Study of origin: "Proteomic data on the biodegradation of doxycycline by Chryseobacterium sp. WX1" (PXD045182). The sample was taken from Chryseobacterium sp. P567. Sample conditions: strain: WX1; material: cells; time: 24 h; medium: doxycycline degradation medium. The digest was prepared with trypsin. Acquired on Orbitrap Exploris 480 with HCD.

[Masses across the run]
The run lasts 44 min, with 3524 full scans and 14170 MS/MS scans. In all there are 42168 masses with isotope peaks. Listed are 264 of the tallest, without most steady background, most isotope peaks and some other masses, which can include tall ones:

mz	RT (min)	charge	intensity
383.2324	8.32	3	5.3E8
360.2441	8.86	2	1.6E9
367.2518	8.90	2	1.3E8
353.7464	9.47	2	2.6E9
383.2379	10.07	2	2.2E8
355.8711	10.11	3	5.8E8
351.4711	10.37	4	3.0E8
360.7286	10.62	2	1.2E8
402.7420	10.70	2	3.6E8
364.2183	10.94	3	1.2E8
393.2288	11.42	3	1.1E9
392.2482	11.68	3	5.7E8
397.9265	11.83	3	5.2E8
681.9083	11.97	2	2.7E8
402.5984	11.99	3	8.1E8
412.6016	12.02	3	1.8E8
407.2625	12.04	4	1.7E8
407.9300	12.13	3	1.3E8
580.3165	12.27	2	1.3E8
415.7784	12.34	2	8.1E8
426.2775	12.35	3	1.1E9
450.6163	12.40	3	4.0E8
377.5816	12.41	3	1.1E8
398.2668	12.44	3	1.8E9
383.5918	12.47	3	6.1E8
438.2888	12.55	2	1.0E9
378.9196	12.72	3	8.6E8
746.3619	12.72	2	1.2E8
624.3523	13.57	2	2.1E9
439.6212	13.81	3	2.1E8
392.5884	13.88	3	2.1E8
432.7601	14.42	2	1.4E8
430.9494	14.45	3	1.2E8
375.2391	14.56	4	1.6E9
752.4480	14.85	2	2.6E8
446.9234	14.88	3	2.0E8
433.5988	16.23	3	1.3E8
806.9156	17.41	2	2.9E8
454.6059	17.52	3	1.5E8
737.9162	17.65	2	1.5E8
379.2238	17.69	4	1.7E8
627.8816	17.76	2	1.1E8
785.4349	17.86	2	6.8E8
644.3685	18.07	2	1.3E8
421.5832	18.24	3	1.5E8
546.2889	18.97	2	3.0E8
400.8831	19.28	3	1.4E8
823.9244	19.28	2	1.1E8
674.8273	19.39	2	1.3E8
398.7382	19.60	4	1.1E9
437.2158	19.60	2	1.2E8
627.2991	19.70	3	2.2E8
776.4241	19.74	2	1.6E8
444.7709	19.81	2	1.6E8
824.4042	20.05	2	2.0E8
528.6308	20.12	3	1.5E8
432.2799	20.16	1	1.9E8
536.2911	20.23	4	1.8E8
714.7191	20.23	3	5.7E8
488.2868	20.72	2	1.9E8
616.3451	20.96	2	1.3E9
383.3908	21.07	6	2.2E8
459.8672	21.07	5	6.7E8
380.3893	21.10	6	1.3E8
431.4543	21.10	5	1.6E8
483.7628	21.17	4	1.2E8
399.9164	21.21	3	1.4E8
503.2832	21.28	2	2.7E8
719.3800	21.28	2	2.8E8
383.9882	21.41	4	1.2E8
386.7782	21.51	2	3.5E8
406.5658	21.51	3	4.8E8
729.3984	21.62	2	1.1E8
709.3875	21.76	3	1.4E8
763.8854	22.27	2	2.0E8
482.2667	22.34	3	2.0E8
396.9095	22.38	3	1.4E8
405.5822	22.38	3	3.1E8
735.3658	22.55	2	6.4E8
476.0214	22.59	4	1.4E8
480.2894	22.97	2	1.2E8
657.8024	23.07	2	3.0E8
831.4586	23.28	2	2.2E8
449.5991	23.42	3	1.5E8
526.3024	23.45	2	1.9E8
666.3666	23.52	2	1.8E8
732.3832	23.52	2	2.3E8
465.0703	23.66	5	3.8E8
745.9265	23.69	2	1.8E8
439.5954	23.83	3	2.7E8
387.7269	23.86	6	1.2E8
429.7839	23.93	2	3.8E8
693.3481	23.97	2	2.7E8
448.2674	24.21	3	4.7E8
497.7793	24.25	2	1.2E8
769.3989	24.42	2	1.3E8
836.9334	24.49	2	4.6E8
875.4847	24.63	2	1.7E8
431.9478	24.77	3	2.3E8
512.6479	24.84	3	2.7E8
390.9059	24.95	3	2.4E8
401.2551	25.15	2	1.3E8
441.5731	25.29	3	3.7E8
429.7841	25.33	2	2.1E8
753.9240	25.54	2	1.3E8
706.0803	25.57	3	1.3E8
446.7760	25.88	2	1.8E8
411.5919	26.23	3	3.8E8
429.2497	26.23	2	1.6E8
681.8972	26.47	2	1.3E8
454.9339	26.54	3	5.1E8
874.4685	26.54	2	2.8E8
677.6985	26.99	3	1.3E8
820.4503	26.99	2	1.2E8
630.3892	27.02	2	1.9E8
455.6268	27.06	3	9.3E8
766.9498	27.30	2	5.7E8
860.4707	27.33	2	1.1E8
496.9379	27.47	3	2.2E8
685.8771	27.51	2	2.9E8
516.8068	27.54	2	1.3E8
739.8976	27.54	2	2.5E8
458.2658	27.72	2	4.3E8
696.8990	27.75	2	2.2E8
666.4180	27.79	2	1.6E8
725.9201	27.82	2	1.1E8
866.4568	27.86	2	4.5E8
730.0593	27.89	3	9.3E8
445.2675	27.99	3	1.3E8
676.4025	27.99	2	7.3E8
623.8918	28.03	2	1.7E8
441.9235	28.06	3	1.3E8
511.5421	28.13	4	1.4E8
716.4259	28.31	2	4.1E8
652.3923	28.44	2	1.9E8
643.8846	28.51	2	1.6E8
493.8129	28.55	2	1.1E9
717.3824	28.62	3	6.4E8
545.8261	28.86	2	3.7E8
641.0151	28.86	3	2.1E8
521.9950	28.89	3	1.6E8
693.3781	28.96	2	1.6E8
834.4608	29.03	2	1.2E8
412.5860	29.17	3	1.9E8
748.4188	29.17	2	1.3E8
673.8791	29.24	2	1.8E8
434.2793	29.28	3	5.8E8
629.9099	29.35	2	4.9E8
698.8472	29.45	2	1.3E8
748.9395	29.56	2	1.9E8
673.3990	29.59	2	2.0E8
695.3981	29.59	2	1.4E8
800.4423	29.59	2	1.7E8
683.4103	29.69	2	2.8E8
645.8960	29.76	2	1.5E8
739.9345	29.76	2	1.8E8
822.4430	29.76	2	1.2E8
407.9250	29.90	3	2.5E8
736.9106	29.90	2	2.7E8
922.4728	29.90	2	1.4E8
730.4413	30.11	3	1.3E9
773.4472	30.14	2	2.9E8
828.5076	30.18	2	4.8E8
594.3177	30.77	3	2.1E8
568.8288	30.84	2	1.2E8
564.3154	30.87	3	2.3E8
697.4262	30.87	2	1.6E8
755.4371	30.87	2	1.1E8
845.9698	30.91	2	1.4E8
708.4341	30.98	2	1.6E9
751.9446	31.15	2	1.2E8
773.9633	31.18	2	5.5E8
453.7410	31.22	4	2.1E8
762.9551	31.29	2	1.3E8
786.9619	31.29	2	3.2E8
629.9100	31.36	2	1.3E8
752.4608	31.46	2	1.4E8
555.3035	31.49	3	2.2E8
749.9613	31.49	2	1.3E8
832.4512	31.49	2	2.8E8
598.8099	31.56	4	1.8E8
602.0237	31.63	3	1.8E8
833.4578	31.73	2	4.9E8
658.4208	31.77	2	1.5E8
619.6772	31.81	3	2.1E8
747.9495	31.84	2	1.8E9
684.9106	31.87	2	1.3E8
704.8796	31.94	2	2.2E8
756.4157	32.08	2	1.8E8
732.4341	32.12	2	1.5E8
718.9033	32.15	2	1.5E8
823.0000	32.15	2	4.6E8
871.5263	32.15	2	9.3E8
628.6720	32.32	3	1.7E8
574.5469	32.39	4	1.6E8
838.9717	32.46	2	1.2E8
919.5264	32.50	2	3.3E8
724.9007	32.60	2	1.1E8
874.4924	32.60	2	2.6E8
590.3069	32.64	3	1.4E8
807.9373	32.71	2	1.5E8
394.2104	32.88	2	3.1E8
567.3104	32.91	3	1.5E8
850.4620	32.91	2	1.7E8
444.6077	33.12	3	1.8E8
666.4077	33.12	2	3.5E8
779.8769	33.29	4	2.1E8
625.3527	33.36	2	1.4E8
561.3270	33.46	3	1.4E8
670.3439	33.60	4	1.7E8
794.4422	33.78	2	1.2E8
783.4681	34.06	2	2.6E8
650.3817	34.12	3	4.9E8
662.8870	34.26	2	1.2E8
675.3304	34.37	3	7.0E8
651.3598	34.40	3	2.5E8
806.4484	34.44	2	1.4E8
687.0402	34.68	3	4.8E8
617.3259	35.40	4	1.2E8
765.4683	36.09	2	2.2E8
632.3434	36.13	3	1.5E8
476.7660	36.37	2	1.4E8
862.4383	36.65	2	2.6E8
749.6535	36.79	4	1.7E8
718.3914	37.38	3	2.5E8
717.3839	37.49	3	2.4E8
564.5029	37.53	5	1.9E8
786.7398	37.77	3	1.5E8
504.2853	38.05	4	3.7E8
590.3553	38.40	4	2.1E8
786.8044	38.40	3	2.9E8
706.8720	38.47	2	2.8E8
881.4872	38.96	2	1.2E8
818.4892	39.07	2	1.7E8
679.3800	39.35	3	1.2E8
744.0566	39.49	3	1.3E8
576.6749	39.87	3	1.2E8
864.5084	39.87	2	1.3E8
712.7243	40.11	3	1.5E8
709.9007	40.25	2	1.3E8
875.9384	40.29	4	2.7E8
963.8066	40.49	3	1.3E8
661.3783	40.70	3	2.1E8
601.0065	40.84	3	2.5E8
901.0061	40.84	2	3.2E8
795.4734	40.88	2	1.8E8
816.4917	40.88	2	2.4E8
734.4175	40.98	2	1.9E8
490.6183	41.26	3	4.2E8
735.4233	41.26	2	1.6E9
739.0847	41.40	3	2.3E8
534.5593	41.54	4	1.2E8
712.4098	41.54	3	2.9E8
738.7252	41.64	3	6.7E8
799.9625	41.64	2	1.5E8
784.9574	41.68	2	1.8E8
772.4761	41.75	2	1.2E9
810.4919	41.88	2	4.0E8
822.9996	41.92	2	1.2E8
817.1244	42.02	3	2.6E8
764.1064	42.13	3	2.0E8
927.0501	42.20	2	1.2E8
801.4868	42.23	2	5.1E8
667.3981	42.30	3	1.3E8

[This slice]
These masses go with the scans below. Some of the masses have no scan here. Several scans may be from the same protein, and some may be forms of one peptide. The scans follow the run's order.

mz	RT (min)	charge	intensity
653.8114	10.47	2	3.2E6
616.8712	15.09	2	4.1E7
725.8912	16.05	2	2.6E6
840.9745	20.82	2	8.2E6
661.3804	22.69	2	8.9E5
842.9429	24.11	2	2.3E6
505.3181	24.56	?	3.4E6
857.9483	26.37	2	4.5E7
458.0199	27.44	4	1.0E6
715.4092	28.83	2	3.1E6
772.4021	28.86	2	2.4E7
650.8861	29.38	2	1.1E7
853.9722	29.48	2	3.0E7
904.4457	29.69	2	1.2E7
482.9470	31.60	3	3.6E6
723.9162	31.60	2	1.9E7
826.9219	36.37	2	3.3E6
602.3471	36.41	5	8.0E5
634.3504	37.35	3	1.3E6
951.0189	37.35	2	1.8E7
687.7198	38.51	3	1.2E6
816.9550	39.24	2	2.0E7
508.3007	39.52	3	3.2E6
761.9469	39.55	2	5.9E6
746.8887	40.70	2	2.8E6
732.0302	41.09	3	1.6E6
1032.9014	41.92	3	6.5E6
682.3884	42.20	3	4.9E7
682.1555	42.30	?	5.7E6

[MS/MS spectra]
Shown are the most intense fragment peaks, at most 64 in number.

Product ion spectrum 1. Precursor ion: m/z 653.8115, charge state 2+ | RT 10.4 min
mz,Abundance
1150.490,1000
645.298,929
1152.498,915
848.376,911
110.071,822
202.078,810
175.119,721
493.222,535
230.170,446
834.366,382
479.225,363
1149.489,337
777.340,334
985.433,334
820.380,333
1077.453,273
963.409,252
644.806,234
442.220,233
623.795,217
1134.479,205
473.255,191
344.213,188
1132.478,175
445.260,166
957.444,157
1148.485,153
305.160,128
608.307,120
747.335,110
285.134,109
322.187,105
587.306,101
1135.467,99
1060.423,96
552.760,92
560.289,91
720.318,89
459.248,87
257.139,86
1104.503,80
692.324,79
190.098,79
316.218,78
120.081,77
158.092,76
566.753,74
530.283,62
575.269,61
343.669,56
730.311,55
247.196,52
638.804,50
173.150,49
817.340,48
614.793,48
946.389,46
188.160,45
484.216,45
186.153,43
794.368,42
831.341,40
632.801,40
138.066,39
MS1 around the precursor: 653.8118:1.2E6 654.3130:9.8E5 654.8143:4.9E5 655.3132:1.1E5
Candidates:
* (+229.16)-NESC(+57.02)GAHFR | 99%
Fragment annotation:
110.071: imm H
120.081: imm F
158.092: y1-NH3
175.119: y1
230.170: whole tag
257.139: int HF-CO
285.134: int HF
305.160: y2-NH3
316.218: a1
322.187: y2
344.213: b1
442.220: y3-NH3
445.260: a2
459.248: y3
473.255: b2
484.216: b7-H2O 2+
493.222: b7 2+
530.283: y4
560.289: b3
566.753: b8 2+
587.306: y5
644.806: precursor-H2O 2+
645.298: precursor-NH3 2+
692.324: a4
720.318: b4
730.311: y6-NH3
747.335: y6
777.340: b5
817.340: y7-NH3
820.380: a6
834.366: y7
848.376: b6
946.389: y8-NH3
957.444: a7
963.409: y8
985.433: b7

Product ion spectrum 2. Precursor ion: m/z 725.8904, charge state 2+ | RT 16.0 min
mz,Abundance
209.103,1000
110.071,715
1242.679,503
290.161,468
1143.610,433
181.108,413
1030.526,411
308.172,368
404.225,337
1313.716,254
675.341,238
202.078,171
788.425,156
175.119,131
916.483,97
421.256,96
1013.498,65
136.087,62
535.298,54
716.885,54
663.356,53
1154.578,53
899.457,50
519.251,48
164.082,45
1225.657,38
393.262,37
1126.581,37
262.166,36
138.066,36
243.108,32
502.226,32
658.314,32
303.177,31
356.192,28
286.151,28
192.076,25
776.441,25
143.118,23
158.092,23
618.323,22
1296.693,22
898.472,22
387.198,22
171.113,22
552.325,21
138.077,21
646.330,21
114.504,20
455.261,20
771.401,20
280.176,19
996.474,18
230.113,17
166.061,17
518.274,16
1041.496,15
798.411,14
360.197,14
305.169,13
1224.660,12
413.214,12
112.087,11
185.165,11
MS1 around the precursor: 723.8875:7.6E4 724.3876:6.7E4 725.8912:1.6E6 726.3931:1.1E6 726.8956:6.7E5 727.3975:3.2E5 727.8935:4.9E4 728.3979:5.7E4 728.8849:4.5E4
Candidates:
* HAVINQIGVDTQR | 99%
Fragment annotation:
110.071: imm H
112.087: imm R-NH3
143.118: int AV-CO
158.092: y1-NH3
171.113: int AV
175.119: y1
181.108: a2
209.103: b2
230.113: int TQ
243.108: int NQ
280.176: a3
286.151: y2-NH3
290.161: b3-H2O
303.177: y2
308.172: b3
356.192: int INQ
387.198: y3-NH3
393.262: a4
404.225: y3
413.214: int NQIG
421.256: b4
455.261: int VINQ
502.226: y4-NH3
518.274: b5-NH3
519.251: y4
535.298: b5
618.323: y5
646.330: b6-NH3
658.314: y6-NH3
663.356: b6
675.341: y6
716.885: precursor-H2O 2+
771.401: y7-NH3
776.441: b7
788.425: y7
898.472: y8-H2O
899.457: y8-NH3
916.483: y8
1013.498: y9-NH3
1030.526: y9
1126.581: y10-NH3
1143.610: y10
1224.660: y11-H2O
1225.657: y11-NH3
1242.679: y11
1296.693: y12-NH3
1313.716: y12

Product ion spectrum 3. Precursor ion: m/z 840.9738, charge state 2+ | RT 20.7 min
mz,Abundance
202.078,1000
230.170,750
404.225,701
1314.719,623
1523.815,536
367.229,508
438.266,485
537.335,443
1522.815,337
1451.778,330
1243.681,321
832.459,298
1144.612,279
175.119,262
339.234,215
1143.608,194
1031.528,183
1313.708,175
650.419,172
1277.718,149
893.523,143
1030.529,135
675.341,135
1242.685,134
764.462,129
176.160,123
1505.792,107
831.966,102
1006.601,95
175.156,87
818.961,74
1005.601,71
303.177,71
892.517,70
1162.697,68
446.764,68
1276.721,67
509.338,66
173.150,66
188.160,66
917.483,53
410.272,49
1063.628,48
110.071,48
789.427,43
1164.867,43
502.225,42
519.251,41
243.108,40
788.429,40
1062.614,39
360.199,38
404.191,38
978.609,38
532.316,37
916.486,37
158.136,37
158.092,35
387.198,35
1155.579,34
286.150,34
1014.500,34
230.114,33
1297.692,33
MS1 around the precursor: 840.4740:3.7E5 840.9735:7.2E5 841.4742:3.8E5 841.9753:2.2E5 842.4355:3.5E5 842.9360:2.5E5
Candidates:
* (+229.16)-HAVINQIGVDTQR as its M+1 isotope | 99%
Fragment annotation:
110.071: imm H
158.092: y1-NH3
175.119: y1
230.114: int TQ
230.170: whole tag
243.108: int NQ
286.150: y2-NH3
303.177: y2
339.234: a1
367.229: b1
387.198: y3-NH3
404.225: y3
410.272: a2
438.266: b2
446.764: b6 2+
502.225: y4-NH3
509.338: a3
519.251: y4
537.335: b3
650.419: b4
675.341: y6
764.462: b5
788.429: y7
789.427: y7 iso1
831.966: precursor-NH3 2+
892.517: b6
893.523: b6 iso1
916.486: y8
917.483: y8 iso1
1005.601: b7
1006.601: b7 iso1
1030.529: y9
1031.528: y9 iso1
1143.608: y10
1144.612: y10 iso1
1242.685: y11
1243.681: y11 iso1
1276.721: b10
1277.718: b10 iso1
1313.708: y12
1314.719: y12 iso1

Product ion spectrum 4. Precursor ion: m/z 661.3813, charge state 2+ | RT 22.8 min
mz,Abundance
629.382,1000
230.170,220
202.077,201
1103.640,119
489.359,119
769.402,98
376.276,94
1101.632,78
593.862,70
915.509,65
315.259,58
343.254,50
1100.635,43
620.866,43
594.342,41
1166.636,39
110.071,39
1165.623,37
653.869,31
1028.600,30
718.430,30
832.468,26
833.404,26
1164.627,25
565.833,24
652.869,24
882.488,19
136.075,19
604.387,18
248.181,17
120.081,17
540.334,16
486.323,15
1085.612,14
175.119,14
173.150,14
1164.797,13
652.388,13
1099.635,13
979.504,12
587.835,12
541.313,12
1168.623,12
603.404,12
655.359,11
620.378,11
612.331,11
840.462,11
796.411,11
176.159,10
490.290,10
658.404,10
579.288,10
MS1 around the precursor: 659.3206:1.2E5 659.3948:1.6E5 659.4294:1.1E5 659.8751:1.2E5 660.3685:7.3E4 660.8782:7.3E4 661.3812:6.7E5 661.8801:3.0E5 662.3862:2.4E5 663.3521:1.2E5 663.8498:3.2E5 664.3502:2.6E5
Candidates:
* (+229.16)-LM(+15.99)NNDLK(+229.16) | 70%
* (+229.16)-IM(+15.99)NNDIK(+229.16) | 30%
Fragment annotation for the first candidate:
230.170: whole tag
315.259: a1
343.254: b1
376.276: y1
489.359: y2
490.290: b2
540.334: b3-CH4SO
604.387: y3
629.382: precursor-CH4SO 2+
652.869: precursor-NH3 2+
718.430: y4
769.402: b5-CH4SO
832.468: y5
833.404: b5
882.488: b6-CH4SO
915.509: y6-CH4SO
979.504: y6

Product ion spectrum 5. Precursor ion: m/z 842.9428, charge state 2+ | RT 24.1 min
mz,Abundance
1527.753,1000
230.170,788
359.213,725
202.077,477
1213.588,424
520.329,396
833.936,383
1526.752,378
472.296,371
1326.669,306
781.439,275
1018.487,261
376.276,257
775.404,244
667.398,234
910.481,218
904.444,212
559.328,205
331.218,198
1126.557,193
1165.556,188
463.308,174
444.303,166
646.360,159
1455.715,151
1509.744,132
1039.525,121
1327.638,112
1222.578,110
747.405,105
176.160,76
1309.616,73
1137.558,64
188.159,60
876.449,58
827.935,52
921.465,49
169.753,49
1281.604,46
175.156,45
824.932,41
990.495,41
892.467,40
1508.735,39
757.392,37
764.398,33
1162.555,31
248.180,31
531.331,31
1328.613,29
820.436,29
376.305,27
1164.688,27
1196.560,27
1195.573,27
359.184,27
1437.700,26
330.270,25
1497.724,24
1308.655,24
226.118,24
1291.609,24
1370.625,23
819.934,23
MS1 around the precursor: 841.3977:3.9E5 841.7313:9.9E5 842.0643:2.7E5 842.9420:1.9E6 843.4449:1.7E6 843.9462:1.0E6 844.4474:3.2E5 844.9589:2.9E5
Candidates:
* (+229.16)-EISSEENFGSK(+229.16) | 99%
Fragment annotation:
230.170: whole tag
331.218: a1
359.213: b1
376.276: y1
444.303: a2
463.308: y2
472.296: b2
520.329: y3
531.331: a3
559.328: b3
646.360: b4
667.398: y4
747.405: a5
757.392: b5-H2O
775.404: b5
781.439: y5
833.936: precursor-H2O 2+
876.449: a6
892.467: y6-H2O
904.444: b6
910.481: y6
990.495: a7
1018.487: b7
1039.525: y7
1126.557: y8
1137.558: a8
1165.556: b8
1195.573: y9-H2O
1196.560: y9-NH3
1213.588: y9
1222.578: b9
1291.609: b10-H2O
1308.655: y10-H2O
1309.616: b10
1326.669: y10

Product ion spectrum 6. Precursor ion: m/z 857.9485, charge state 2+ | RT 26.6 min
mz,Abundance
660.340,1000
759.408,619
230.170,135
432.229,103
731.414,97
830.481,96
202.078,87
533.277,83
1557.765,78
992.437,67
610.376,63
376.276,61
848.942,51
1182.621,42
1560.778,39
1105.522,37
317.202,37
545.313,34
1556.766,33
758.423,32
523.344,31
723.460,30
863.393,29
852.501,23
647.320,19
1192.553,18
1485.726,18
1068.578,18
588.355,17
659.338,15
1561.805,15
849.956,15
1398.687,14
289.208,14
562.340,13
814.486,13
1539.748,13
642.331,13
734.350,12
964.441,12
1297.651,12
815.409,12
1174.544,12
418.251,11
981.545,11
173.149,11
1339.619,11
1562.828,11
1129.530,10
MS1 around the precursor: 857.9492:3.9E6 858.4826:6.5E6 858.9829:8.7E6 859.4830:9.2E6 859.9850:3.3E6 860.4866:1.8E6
Candidates:
* (+229.16)-STDNSEEISFK(+229.16) | 99%
Fragment annotation:
230.170: whole tag
289.208: a1
317.202: b1
376.276: y1
418.251: b2
523.344: y2
533.277: b3
610.376: y3
647.320: b4
723.460: y4
734.350: b5
848.942: precursor-H2O 2+
852.501: y5
863.393: b6
964.441: a7
981.545: y6
992.437: b7
1068.578: y7
1105.522: b8
1174.544: b9-H2O
1182.621: y8
1192.553: b9
1297.651: y9
1339.619: b10
1398.687: y10

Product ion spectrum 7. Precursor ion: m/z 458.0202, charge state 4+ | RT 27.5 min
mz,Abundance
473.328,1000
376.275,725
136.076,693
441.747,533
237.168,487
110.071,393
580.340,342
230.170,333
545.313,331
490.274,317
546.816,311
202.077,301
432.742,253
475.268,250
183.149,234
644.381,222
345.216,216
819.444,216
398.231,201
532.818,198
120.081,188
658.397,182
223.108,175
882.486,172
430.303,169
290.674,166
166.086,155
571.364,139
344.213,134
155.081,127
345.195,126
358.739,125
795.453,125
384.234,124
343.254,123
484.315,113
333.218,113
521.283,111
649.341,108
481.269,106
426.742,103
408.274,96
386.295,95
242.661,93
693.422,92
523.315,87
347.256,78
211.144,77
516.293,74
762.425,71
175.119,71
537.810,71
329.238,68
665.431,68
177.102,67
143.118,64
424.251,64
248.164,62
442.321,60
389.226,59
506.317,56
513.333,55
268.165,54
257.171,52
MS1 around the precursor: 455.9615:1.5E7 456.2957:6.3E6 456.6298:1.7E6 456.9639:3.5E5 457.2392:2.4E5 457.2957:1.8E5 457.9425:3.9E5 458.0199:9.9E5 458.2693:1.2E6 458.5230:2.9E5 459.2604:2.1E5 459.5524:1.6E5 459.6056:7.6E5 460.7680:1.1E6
Candidates:
* (+229.16)-VLESHSPIYTPK(+229.16) | 99%
Fragment annotation:
110.071: imm H
136.076: imm Y
183.149: int PI-CO
211.144: int PI
230.170: whole tag
237.168: y2 2+
329.238: b1
376.275: y1
389.226: b5-H2O 2+
398.231: b5 2+
432.742: b6-H2O 2+
441.747: b6 2+
442.321: b2
473.328: y2
481.269: b7-H2O 2+
490.274: b7 2+
537.810: b8-H2O 2+
546.816: b8 2+
571.364: b3
658.397: b4
795.453: b5
882.486: b6

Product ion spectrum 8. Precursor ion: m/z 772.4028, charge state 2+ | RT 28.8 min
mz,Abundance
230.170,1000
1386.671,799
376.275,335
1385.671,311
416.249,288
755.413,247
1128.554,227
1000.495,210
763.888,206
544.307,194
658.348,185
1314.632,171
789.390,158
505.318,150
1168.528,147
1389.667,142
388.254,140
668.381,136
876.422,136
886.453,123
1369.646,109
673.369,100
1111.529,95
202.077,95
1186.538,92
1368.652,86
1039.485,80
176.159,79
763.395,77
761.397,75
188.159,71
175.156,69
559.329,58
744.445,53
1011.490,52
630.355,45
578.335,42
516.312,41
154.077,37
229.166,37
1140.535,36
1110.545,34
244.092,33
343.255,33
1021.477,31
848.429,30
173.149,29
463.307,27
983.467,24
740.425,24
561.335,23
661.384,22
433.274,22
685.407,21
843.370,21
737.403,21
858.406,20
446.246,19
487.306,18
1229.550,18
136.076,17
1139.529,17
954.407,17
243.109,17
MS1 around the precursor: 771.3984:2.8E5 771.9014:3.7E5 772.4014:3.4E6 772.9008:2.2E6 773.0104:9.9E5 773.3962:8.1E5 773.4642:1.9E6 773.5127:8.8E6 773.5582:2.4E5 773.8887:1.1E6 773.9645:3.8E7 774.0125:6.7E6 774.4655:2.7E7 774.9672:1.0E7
Candidates:
* (+229.16)-WQNMSYEK(+229.16) | 99%
Fragment annotation:
136.076: imm Y
230.170: whole tag
243.109: int QN
376.275: y1
388.254: a1
416.249: b1
487.306: y2-H2O
505.318: y2
516.312: a2
544.307: b2
630.355: a3
658.348: b3
668.381: y3
737.403: y4-H2O
755.413: y4
761.397: a4
763.395: precursor-H2O 2+
763.888: precursor-NH3 2+
789.390: b4
848.429: a5
858.406: b5-H2O
876.422: b5
886.453: y5
983.467: y6-NH3
1000.495: y6
1011.490: a6
1021.477: b6-H2O
1039.485: b6
1110.545: y7-H2O
1111.529: y7-NH3
1128.554: y7
1140.535: a7
1168.528: b7

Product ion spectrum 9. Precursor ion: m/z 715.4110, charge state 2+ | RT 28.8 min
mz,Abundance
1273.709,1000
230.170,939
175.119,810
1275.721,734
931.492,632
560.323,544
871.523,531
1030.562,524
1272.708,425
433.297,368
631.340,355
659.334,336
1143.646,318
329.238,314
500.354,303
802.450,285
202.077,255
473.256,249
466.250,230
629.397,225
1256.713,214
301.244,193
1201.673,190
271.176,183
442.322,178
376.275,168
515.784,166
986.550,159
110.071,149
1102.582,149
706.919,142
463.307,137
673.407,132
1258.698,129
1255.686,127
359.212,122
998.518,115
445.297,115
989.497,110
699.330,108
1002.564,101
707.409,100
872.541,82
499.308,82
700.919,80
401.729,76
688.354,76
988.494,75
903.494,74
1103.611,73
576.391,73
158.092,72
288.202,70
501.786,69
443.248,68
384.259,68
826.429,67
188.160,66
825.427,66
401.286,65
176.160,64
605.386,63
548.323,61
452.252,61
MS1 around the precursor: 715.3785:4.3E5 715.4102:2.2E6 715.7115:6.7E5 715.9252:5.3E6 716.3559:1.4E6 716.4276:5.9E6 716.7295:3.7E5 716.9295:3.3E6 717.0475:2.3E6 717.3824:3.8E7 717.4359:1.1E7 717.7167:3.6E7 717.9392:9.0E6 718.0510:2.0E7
Candidates:
* (+229.16)-VLYNYDGK(+229.16) | 80%
* none of these | 20%
Fragment annotation:
230.170: whole tag
301.244: a1
329.238: b1
376.275: y1
433.297: y2
442.322: b2
548.323: y3
605.386: b3
825.427: y5
826.429: y5 iso1
988.494: y6

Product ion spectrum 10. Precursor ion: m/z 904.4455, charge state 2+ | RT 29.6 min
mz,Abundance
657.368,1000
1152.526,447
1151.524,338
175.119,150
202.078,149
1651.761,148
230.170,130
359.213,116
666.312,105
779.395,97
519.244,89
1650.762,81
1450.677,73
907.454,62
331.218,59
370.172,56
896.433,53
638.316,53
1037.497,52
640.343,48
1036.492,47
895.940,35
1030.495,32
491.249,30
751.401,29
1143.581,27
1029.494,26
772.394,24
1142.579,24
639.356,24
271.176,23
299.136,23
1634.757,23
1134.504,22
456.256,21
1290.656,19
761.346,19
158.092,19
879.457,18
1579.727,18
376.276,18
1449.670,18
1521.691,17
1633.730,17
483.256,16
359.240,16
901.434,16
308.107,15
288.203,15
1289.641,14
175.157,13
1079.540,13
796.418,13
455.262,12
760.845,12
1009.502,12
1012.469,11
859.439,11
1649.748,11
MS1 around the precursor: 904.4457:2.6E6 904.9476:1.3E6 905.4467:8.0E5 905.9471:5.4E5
Candidates:
* (+229.16)-EC(+57.02)FLQEDPSNAIR | 99%
Fragment annotation:
158.092: y1-NH3
175.119: y1
230.170: whole tag
271.176: y2-NH3
288.203: y2
299.136: int PSN
308.107: int C(+57.02)F
331.218: a1
359.213: b1
359.240: y3
370.172: int PSNA
456.256: y4-NH3
483.256: int PSNAI
491.249: a2
519.244: b2
638.316: a3
639.356: y6-H2O
640.343: y6-NH3
657.368: y6
666.312: b3
751.401: a4
772.394: y7
779.395: b4
879.457: a5
895.940: precursor-NH3 2+
901.434: y8
907.454: b5
1012.469: y9-NH3
1029.494: y9
1030.495: y9 iso1
1036.492: b6
1037.497: b6 iso1
1134.504: b7-NH3
1142.579: y10
1143.581: y10 iso1
1151.524: b7
1152.526: b7 iso1
1289.641: y11
1290.656: y11 iso1

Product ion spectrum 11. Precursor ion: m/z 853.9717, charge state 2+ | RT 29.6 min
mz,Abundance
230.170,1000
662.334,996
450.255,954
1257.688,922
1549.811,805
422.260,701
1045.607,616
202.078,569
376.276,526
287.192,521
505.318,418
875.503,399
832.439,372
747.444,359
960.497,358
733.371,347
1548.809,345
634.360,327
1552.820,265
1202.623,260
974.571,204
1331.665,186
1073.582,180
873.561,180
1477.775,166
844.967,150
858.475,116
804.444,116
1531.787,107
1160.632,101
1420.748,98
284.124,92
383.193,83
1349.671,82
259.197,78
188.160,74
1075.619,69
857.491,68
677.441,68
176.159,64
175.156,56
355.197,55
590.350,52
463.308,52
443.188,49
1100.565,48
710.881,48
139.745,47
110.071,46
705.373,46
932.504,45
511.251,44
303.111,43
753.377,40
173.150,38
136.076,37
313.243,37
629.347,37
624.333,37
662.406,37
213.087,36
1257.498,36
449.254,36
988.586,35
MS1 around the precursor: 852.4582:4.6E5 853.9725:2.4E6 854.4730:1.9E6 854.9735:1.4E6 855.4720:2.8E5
Candidates:
* (+229.16)-GYPDAVQLEEK(+229.16) | 99%
Fragment annotation:
136.076: imm Y
213.087: int PD
230.170: whole tag
259.197: a1
284.124: int PDA
287.192: b1
376.276: y1
383.193: int PDAV
422.260: a2
450.255: b2
505.318: y2
511.251: int PDAVQ
624.333: int PDAVQL
629.347: y9 2+
634.360: y3
662.334: b4
705.373: a5
710.881: y10 2+
733.371: b5
747.444: y4
804.444: a6
832.439: b6
844.967: precursor-H2O 2+
857.491: y5-H2O
858.475: y5-NH3
875.503: y5
932.504: a7
960.497: b7
974.571: y6
1045.607: y7
1073.582: b8
1160.632: y8
1202.623: b9
1257.688: y9
1331.665: b10
1420.748: y10

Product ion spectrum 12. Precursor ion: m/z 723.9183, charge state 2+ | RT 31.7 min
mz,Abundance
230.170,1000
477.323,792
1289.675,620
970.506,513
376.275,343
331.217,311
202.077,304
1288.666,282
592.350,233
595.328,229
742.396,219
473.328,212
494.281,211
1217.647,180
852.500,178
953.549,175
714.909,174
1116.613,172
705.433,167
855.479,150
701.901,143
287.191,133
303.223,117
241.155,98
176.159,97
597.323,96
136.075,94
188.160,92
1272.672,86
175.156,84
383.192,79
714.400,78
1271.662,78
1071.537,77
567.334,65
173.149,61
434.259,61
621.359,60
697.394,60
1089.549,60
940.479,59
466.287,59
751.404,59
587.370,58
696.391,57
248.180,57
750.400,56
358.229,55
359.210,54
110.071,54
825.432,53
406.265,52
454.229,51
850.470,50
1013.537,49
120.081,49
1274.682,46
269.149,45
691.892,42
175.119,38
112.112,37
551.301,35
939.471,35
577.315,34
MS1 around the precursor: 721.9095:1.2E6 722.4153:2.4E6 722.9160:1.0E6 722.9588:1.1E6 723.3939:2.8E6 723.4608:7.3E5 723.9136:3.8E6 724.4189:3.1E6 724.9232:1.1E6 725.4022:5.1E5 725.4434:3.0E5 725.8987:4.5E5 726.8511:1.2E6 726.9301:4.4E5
Candidates:
* (+229.16)-TYTFIDTK(+229.16) | 98%
Fragment annotation:
120.081: imm F
136.075: imm Y
230.170: whole tag
303.223: a1
331.217: b1
376.275: y1
466.287: a2
477.323: y2
494.281: b2
567.334: a3
577.315: b3-H2O
592.350: y3
595.328: b3
705.433: y4
714.400: a4
714.909: precursor-H2O 2+
742.396: b4
852.500: y5
855.479: b5
953.549: y6
970.506: b6
1116.613: y7

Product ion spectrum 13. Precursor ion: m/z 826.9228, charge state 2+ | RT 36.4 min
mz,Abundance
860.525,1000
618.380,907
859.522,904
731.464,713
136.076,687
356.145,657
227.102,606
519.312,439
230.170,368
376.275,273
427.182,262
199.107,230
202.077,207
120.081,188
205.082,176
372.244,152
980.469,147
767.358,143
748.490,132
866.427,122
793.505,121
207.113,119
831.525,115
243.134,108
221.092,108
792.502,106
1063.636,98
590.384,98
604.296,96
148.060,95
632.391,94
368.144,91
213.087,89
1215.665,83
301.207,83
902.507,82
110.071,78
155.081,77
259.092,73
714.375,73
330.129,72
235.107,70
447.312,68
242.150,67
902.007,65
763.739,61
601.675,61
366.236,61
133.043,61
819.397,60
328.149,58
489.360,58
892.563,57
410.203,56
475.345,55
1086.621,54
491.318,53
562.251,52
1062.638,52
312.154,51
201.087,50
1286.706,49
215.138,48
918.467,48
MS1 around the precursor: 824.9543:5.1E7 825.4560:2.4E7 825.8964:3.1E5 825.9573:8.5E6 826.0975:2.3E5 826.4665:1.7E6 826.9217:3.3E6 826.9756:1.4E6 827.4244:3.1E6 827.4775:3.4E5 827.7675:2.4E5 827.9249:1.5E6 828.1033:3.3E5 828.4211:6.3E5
Candidates:
* (+229.16)-AAFVIQPEEAYGE | 99%
Fragment annotation:
120.081: imm F
136.076: imm Y
148.060: y1
205.082: y2
230.170: whole tag
301.207: b1
330.129: int EEA
356.145: int PEE
368.144: y3
372.244: b2
427.182: int PEEA
491.318: a3
519.312: b3
590.384: a4
618.380: b4
731.464: b5
831.525: a6
859.522: b6

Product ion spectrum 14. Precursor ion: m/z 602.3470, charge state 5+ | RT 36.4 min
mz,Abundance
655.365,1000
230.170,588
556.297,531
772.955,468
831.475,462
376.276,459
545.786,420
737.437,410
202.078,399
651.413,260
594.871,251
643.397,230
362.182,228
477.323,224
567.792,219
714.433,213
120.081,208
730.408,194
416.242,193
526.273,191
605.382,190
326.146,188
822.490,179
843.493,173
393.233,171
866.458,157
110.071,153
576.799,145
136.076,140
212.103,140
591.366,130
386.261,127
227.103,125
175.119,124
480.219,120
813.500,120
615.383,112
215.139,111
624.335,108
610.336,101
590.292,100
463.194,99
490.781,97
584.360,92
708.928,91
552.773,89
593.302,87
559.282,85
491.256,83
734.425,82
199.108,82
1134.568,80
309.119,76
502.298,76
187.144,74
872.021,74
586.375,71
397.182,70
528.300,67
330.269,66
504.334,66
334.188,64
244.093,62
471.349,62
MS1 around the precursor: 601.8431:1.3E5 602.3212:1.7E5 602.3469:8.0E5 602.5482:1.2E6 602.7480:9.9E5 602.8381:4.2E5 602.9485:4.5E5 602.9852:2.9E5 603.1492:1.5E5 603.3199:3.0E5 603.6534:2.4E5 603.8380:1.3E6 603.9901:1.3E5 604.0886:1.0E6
Candidates:
* (+229.16)-YYVPNNATLVVAGDIK(+229.16)PEQTK(+229.16) | 99%
Fragment annotation:
136.076: imm Y
187.144: int TL-CO
199.108: int PE-CO
212.103: int PN
215.139: int TL
227.103: int PE
230.170: whole tag
244.093: int AGD
326.146: int PNN
376.276: y1
393.233: b1
397.182: int PNNA
416.242: y5 2+
471.349: int IK(+229.16)
477.323: y2
528.300: a2
556.297: b2
584.360: int K(+229.16)PE
586.375: int DIK(+229.16)
594.871: y6 2+
605.382: y3
643.397: int GDIK(+229.16)
651.413: y7 2+
655.365: b3
708.928: y8 2+
734.425: y4
737.437: y9 2+
772.955: y10 2+
822.490: y11 2+
831.475: y5
866.458: b5
872.021: y12 2+
1134.568: b8-H2O

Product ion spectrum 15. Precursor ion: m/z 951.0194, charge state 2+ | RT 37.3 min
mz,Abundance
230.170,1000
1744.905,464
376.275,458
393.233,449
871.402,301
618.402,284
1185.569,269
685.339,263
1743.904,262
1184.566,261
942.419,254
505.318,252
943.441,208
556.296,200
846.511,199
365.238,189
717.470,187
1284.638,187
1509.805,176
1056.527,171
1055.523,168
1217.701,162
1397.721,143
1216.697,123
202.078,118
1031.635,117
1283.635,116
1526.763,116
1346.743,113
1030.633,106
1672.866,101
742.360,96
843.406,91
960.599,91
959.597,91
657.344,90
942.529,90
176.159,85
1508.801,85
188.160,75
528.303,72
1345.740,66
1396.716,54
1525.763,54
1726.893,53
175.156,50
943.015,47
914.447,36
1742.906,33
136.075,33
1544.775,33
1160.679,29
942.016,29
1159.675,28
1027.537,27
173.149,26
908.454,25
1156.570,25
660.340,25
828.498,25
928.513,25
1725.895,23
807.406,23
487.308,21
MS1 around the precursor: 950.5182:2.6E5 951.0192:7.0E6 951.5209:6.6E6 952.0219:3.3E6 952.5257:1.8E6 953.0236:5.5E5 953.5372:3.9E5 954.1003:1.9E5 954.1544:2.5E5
Candidates:
* (+229.16)-YYEGEAIEVLEK(+229.16) | 99%
Fragment annotation:
136.075: imm Y
230.170: whole tag
365.238: a1
376.275: y1
393.233: b1
487.308: y2-H2O
505.318: y2
528.303: a2
556.296: b2
618.402: y3
657.344: a3
685.339: b3
717.470: y4
742.360: b4
828.498: y5-H2O
843.406: a5
846.511: y5
871.402: b5
942.016: precursor-H2O 2+
959.597: y6
960.599: y6 iso1
1030.633: y7
1031.635: y7 iso1
1055.523: b7
1056.527: b7 iso1
1156.570: a8
1159.675: y8
1160.679: y8 iso1
1184.566: b8
1185.569: b8 iso1
1216.697: y9
1217.701: y9 iso1
1283.635: b9
1345.740: y10
1396.716: b10
1508.801: y11
1525.763: b11

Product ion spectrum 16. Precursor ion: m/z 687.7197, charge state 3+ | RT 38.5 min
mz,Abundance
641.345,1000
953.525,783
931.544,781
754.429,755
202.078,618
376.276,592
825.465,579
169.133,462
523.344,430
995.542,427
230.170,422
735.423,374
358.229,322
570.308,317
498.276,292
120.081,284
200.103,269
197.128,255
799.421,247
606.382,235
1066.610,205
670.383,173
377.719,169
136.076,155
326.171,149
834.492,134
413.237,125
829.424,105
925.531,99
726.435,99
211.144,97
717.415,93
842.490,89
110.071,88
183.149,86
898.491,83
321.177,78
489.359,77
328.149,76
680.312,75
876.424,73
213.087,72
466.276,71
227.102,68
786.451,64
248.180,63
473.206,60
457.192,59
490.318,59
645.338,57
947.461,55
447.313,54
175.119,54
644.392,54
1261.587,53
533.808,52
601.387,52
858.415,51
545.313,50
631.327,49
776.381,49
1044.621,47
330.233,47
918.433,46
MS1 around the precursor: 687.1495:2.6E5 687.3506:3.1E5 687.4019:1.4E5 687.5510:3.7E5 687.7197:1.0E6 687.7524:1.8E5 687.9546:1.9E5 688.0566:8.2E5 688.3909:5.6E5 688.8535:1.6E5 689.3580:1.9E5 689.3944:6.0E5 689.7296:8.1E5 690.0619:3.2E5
Candidates:
* (+229.16)-QPDAIAQLPVEM(+15.99)FK(+229.16) | 99%
Fragment annotation:
120.081: imm F
169.133: int PV-CO
183.149: int LP-CO
197.128: int PV
200.103: int AQ
211.144: int LP
213.087: int PD
230.170: whole tag
326.171: int PVE
330.233: a1
358.229: b1
376.276: y1
466.276: y6-CH4SO 2+
473.206: int PVEM(+15.99)
498.276: y6 2+
523.344: y2
570.308: b3
606.382: y3-CH4SO
641.345: b4
670.383: y3
726.435: a5
735.423: y4-CH4SO
754.429: b5
799.421: y4
825.465: b6
834.492: y5-CH4SO
898.491: y5
925.531: a7
931.544: y6-CH4SO
953.525: b7
995.542: y6
1066.610: b8

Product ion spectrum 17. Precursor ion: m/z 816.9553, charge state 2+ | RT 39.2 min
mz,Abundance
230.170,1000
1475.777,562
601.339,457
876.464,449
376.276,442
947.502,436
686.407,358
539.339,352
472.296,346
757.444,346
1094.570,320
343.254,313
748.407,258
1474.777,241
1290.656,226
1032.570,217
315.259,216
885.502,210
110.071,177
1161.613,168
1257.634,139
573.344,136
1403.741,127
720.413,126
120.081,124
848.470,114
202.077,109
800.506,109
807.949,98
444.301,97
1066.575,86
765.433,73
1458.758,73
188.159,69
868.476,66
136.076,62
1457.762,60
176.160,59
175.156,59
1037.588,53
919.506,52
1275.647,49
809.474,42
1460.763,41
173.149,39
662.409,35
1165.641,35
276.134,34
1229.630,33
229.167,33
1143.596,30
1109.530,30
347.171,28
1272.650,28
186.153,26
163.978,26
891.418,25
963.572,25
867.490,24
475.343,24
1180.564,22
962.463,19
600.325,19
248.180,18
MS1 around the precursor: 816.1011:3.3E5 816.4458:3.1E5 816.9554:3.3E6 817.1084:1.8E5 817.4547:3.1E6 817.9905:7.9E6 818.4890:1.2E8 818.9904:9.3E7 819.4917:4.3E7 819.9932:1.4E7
Candidates:
* (+229.16)-LEEFQAFYK(+229.16) | 99%
Fragment annotation:
120.081: imm F
136.076: imm Y
230.170: whole tag
276.134: int FQ
315.259: a1
343.254: b1
347.171: int FQA
376.276: y1
444.301: a2
472.296: b2
539.339: y2
573.344: a3
601.339: b3
686.407: y3
720.413: a4
748.407: b4
757.444: y4
807.949: precursor-H2O 2+
848.470: a5
868.476: y5-NH3
876.464: b5
885.502: y5
919.506: a6
947.502: b6
1032.570: y6
1066.575: a7
1094.570: b7
1143.596: y7-H2O
1161.613: y7
1257.634: b8
1272.650: y8-H2O
1290.656: y8

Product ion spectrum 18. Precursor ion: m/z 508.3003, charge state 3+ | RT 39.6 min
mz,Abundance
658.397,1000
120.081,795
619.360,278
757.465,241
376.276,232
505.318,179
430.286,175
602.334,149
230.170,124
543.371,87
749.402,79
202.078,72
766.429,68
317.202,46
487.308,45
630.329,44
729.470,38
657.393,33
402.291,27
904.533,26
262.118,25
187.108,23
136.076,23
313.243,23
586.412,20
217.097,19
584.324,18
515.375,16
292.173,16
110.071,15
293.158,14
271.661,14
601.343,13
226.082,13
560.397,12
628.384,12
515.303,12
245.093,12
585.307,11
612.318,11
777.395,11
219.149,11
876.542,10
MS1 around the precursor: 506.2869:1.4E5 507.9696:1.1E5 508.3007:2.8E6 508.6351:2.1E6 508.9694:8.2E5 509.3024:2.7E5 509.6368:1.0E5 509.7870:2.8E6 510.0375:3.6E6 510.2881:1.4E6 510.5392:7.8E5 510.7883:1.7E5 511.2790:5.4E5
Candidates:
* (+229.16)-SLIDVFNEK(+229.16) | 99%
Fragment annotation:
120.081: imm F
230.170: whole tag
262.118: int FN
317.202: b1
376.276: y1
402.291: a2
430.286: b2
487.308: y2-H2O
505.318: y2
515.375: a3
543.371: b3
602.334: y3-NH3
619.360: y3
658.397: b4
729.470: a5
749.402: y4-NH3
757.465: b5
766.429: y4
876.542: a6
904.533: b6

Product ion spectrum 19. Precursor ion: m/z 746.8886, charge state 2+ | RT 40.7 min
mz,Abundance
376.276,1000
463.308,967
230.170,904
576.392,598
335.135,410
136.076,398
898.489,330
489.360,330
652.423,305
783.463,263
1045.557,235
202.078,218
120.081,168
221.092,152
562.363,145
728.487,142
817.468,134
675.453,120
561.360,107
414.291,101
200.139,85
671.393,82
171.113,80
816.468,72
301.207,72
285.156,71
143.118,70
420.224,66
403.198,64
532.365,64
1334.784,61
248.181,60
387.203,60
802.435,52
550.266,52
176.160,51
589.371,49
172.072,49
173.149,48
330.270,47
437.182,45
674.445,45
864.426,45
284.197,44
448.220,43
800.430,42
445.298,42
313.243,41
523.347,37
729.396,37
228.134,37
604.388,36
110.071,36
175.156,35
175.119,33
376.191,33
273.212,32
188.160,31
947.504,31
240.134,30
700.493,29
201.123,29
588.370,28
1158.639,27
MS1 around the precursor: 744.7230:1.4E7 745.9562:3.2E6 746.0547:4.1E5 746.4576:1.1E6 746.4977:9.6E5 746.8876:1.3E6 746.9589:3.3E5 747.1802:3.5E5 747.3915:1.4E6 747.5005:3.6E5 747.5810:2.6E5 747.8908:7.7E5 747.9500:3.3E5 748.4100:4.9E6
Candidates:
* YGNLFDMYLK(+229.16) | 99%
Fragment annotation:
120.081: imm F
136.076: imm Y
172.072: int GN
200.139: int NL-CO
221.092: b2
228.134: int NL
230.170: whole tag
285.156: int GNL
335.135: b3
376.276: y1
420.224: a4
448.220: b4
489.360: y2
652.423: y3
783.463: y4
898.489: y5
1045.557: y6
1158.639: y7

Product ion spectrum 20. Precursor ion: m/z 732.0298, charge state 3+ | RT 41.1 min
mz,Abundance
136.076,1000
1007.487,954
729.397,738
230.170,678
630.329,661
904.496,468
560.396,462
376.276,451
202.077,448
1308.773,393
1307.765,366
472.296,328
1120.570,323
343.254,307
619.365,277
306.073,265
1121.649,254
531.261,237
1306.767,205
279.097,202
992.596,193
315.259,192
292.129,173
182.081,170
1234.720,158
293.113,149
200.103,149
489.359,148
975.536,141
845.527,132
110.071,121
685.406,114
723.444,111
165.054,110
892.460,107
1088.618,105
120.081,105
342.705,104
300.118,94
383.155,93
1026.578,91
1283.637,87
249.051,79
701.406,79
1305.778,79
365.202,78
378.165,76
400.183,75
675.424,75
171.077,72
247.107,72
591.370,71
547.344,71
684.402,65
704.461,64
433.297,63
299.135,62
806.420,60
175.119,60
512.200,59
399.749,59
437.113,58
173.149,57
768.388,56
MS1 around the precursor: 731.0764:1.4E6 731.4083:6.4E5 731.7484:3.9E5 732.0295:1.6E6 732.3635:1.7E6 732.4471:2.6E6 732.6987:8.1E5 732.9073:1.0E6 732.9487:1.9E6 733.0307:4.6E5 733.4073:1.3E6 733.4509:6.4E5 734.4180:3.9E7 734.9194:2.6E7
Candidates:
* (+229.16)-GDEVVYDLYTGTGTIAQY | 90%
Fragment annotation:
136.076: imm Y
182.081: y1
230.170: whole tag
292.129: y2-H2O
293.113: y2-NH3
378.165: int VYD
531.261: b3
630.329: b4
701.406: a5
729.397: b5
892.460: b6
1007.487: b7
1120.570: b8
1283.637: b9

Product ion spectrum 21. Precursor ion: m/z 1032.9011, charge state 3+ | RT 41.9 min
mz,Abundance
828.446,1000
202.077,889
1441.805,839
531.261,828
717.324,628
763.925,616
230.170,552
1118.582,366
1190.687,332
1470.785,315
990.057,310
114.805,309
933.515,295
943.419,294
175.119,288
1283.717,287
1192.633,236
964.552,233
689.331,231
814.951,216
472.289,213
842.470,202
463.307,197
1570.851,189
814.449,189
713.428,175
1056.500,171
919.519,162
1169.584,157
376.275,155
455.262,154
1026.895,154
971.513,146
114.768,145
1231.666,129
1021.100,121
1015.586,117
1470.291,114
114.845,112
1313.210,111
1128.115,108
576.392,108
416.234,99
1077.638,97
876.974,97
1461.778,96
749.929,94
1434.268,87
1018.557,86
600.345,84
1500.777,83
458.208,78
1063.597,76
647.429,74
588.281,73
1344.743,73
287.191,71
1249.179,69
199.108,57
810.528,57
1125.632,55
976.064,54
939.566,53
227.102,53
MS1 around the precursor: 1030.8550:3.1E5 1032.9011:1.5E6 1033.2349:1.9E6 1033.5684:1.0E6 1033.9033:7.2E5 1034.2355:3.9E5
Candidates:
* (+229.16)-GEN(+0.98)GEPELIK(+229.16)EPLIFEEIQPTVR | 99%
Fragment annotation:
175.119: y1
199.108: int PT
227.102: int EP
230.170: whole tag
287.191: b1
416.234: b2
455.262: y4-NH3
472.289: y4
531.261: b3
588.281: b4
600.345: y5
689.331: a5
713.428: y6
717.324: b5
763.925: b10 2+
810.528: int PELIK(+229.16)
828.446: b11 2+
842.470: y7
876.974: b12 2+
933.515: b13 2+
939.566: int PELIK(+229.16)E
943.419: b7
964.552: y14 2+
971.513: y8
990.057: b14 2+
1021.100: y15 2+
1026.895: precursor-H2O 3+
1056.500: b8
1063.597: b15 2+
1077.638: y16 2+
1118.582: y9
1128.115: b16 2+
1169.584: b9
1190.687: y18 2+
1192.633: b17 2+
1231.666: y10
1249.179: b18 2+
1283.717: y20 2+
1313.210: b19 2+
1344.743: y11
1441.805: y12
1461.778: b22 2+
1570.851: y13

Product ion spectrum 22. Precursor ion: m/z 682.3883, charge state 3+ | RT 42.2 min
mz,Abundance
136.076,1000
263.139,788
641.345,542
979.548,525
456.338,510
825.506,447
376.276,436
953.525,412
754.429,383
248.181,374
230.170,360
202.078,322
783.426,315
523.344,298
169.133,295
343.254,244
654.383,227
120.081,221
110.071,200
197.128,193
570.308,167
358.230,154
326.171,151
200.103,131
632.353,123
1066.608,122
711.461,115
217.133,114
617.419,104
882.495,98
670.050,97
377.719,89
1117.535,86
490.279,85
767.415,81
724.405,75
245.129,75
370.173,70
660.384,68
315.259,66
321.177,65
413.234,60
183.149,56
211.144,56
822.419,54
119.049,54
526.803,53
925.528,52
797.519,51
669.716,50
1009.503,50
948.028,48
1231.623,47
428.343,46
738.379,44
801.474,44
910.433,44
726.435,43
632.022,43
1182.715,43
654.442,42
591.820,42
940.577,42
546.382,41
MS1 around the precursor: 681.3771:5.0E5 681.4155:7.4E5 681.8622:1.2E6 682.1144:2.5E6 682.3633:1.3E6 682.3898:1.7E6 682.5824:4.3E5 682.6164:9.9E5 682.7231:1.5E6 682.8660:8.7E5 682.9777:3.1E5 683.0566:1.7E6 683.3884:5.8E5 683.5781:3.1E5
Against scan 16, the neutral mass is about 15.99 Da lighter. Recurring here: that scan's b1, b3, b4, b5, b7, b8, y1 and y2. Shifted by that mass, divided by the ion's charge: scan 16's y3 to 654.383, y4 to 783.426, y5 to 882.495, y6 to 979.548, y6 2+ to 490.279.
Candidates:
* (+229.16)-QPDAIAQLPVEMFK(+229.16) | 99%
Fragment annotation:
120.081: imm F
230.170: whole tag
326.171: int PVE
358.230: b1
376.276: y1
490.279: y6 2+
523.344: y2
570.308: b3
641.345: b4
654.383: y3
726.435: a5
754.429: b5
783.426: y4
882.495: y5
925.528: a7
953.525: b7
979.548: y6
1066.608: b8

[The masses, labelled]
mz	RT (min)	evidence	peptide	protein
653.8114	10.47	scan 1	(+229.16)-NESC(+57.02)GAHFR	succinate dehydrogenase (A0A411DJG2)
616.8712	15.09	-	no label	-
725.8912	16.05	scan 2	HAVINQIGVDTQR	Insulinase family protein (A0A411DQ58)
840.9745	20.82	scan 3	(+229.16)-HAVINQIGVDTQR as its M+1 isotope	Insulinase family protein (A0A411DQ58)
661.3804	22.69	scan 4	(+229.16)-LM(+15.99)NNDLK(+229.16) (I or L uncertain)	Homogentisate 1,2-dioxygenase (A0A1Z3VXJ8)
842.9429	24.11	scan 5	(+229.16)-EISSEENFGSK(+229.16)	rlmD
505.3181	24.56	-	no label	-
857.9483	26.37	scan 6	(+229.16)-STDNSEEISFK(+229.16)	Methylmalonyl-CoA mutase (A0A411DI95)
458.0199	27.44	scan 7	(+229.16)-VLESHSPIYTPK(+229.16)	Homogentisate 1,2-dioxygenase (A0A1Z3VXJ8)
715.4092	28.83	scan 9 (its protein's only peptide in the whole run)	(+229.16)-VLYNYDGK(+229.16) (uncertain)	6-carboxy-5,6,7,8-tetrahydropterin synthase (A0A5R9PNX5), if the peptide is right (rests on one peptide)
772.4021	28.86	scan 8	(+229.16)-WQNMSYEK(+229.16)	rlmD
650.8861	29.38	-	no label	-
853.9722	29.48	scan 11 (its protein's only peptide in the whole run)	(+229.16)-GYPDAVQLEEK(+229.16)	RsmB/NOP family class I SAM-dependent RNA methyltransferase (A0A411DQ27) (rests on one peptide)
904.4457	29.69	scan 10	(+229.16)-EC(+57.02)FLQEDPSNAIR	rlmD
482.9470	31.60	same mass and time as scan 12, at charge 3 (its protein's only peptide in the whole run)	(+229.16)-TYTFIDTK(+229.16)	Alanine racemase (A0A411DS48) (rests on one peptide)
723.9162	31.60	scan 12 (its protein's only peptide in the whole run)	(+229.16)-TYTFIDTK(+229.16)	Alanine racemase (A0A411DS48) (rests on one peptide)
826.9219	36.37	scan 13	(+229.16)-AAFVIQPEEAYGE	Peptidyl-prolyl cis-trans isomerase (A0A411DPC2)
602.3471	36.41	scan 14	(+229.16)-YYVPNNATLVVAGDIK(+229.16)PEQTK(+229.16)	Insulinase family protein (A0A411DQ58)
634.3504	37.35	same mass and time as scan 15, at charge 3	(+229.16)-YYEGEAIEVLEK(+229.16)	rlmD
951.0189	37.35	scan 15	(+229.16)-YYEGEAIEVLEK(+229.16)	rlmD
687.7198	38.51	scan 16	(+229.16)-QPDAIAQLPVEM(+15.99)FK(+229.16)	Peptidyl-prolyl cis-trans isomerase (A0A411DPC2)
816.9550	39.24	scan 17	(+229.16)-LEEFQAFYK(+229.16)	Insulinase family protein (A0A411DQ58)
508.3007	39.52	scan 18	(+229.16)-SLIDVFNEK(+229.16)	Methylmalonyl-CoA mutase (A0A411DI95)
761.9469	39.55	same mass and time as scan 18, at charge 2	(+229.16)-SLIDVFNEK(+229.16)	Methylmalonyl-CoA mutase (A0A411DI95)
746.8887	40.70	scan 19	YGNLFDMYLK(+229.16)	succinate dehydrogenase (A0A411DJG2)
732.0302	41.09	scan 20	(+229.16)-GDEVVYDLYTGTGTIAQY	rlmD
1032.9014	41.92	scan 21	(+229.16)-GEN(+0.98)GEPELIK(+229.16)EPLIFEEIQPTVR	succinate dehydrogenase (A0A411DJG2)
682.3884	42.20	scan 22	(+229.16)-QPDAIAQLPVEMFK(+229.16)	Peptidyl-prolyl cis-trans isomerase (A0A411DPC2)
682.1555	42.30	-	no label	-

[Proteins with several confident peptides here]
- Scans 1, 19 and 21: 3 peptides of succinate dehydrogenase (EU348_04610, A0A411DJG2, Chryseobacterium indologenes). These scans cover residues 374-383, 578-586 and 613-635 of its 638 residues.
- Scans 2, 3, 14 and 17: 3 peptides of Insulinase family protein (EU348_15445, A0A411DQ58, Chryseobacterium indologenes). These scans cover residues 131-143, 192-200 and 202-222 of its 437 residues.
- Scans 4 and 7: 2 peptides of Homogentisate 1,2-dioxygenase (EG352_20270, A0A1Z3VXJ8, Chryseobacterium indologenes). These scans cover residues 94-100 and 168-179 of its 383 residues.
- Scans 5, 8, 10, 15 and 20: 5 peptides of 23S rRNA (Uracil(1939)-C(5))-methyltransferase RlmD (rlmD, A0A411DI34, Chryseobacterium indologenes). These scans cover residues 57-68, 88-95, 149-159, 178-190 and 323-340 of its 470 residues.
- Scans 6 and 18: 2 peptides of Methylmalonyl-CoA mutase (EU348_02570, A0A411DI95, Chryseobacterium indologenes). These scans cover residues 110-118 and 264-274 of its 387 residues.
- Scans 13, 16 and 22: 2 peptides of Peptidyl-prolyl cis-trans isomerase (EU348_13940, A0A411DPC2, Chryseobacterium indologenes). These scans cover residues 62-74 and 76-89 of its 166 residues.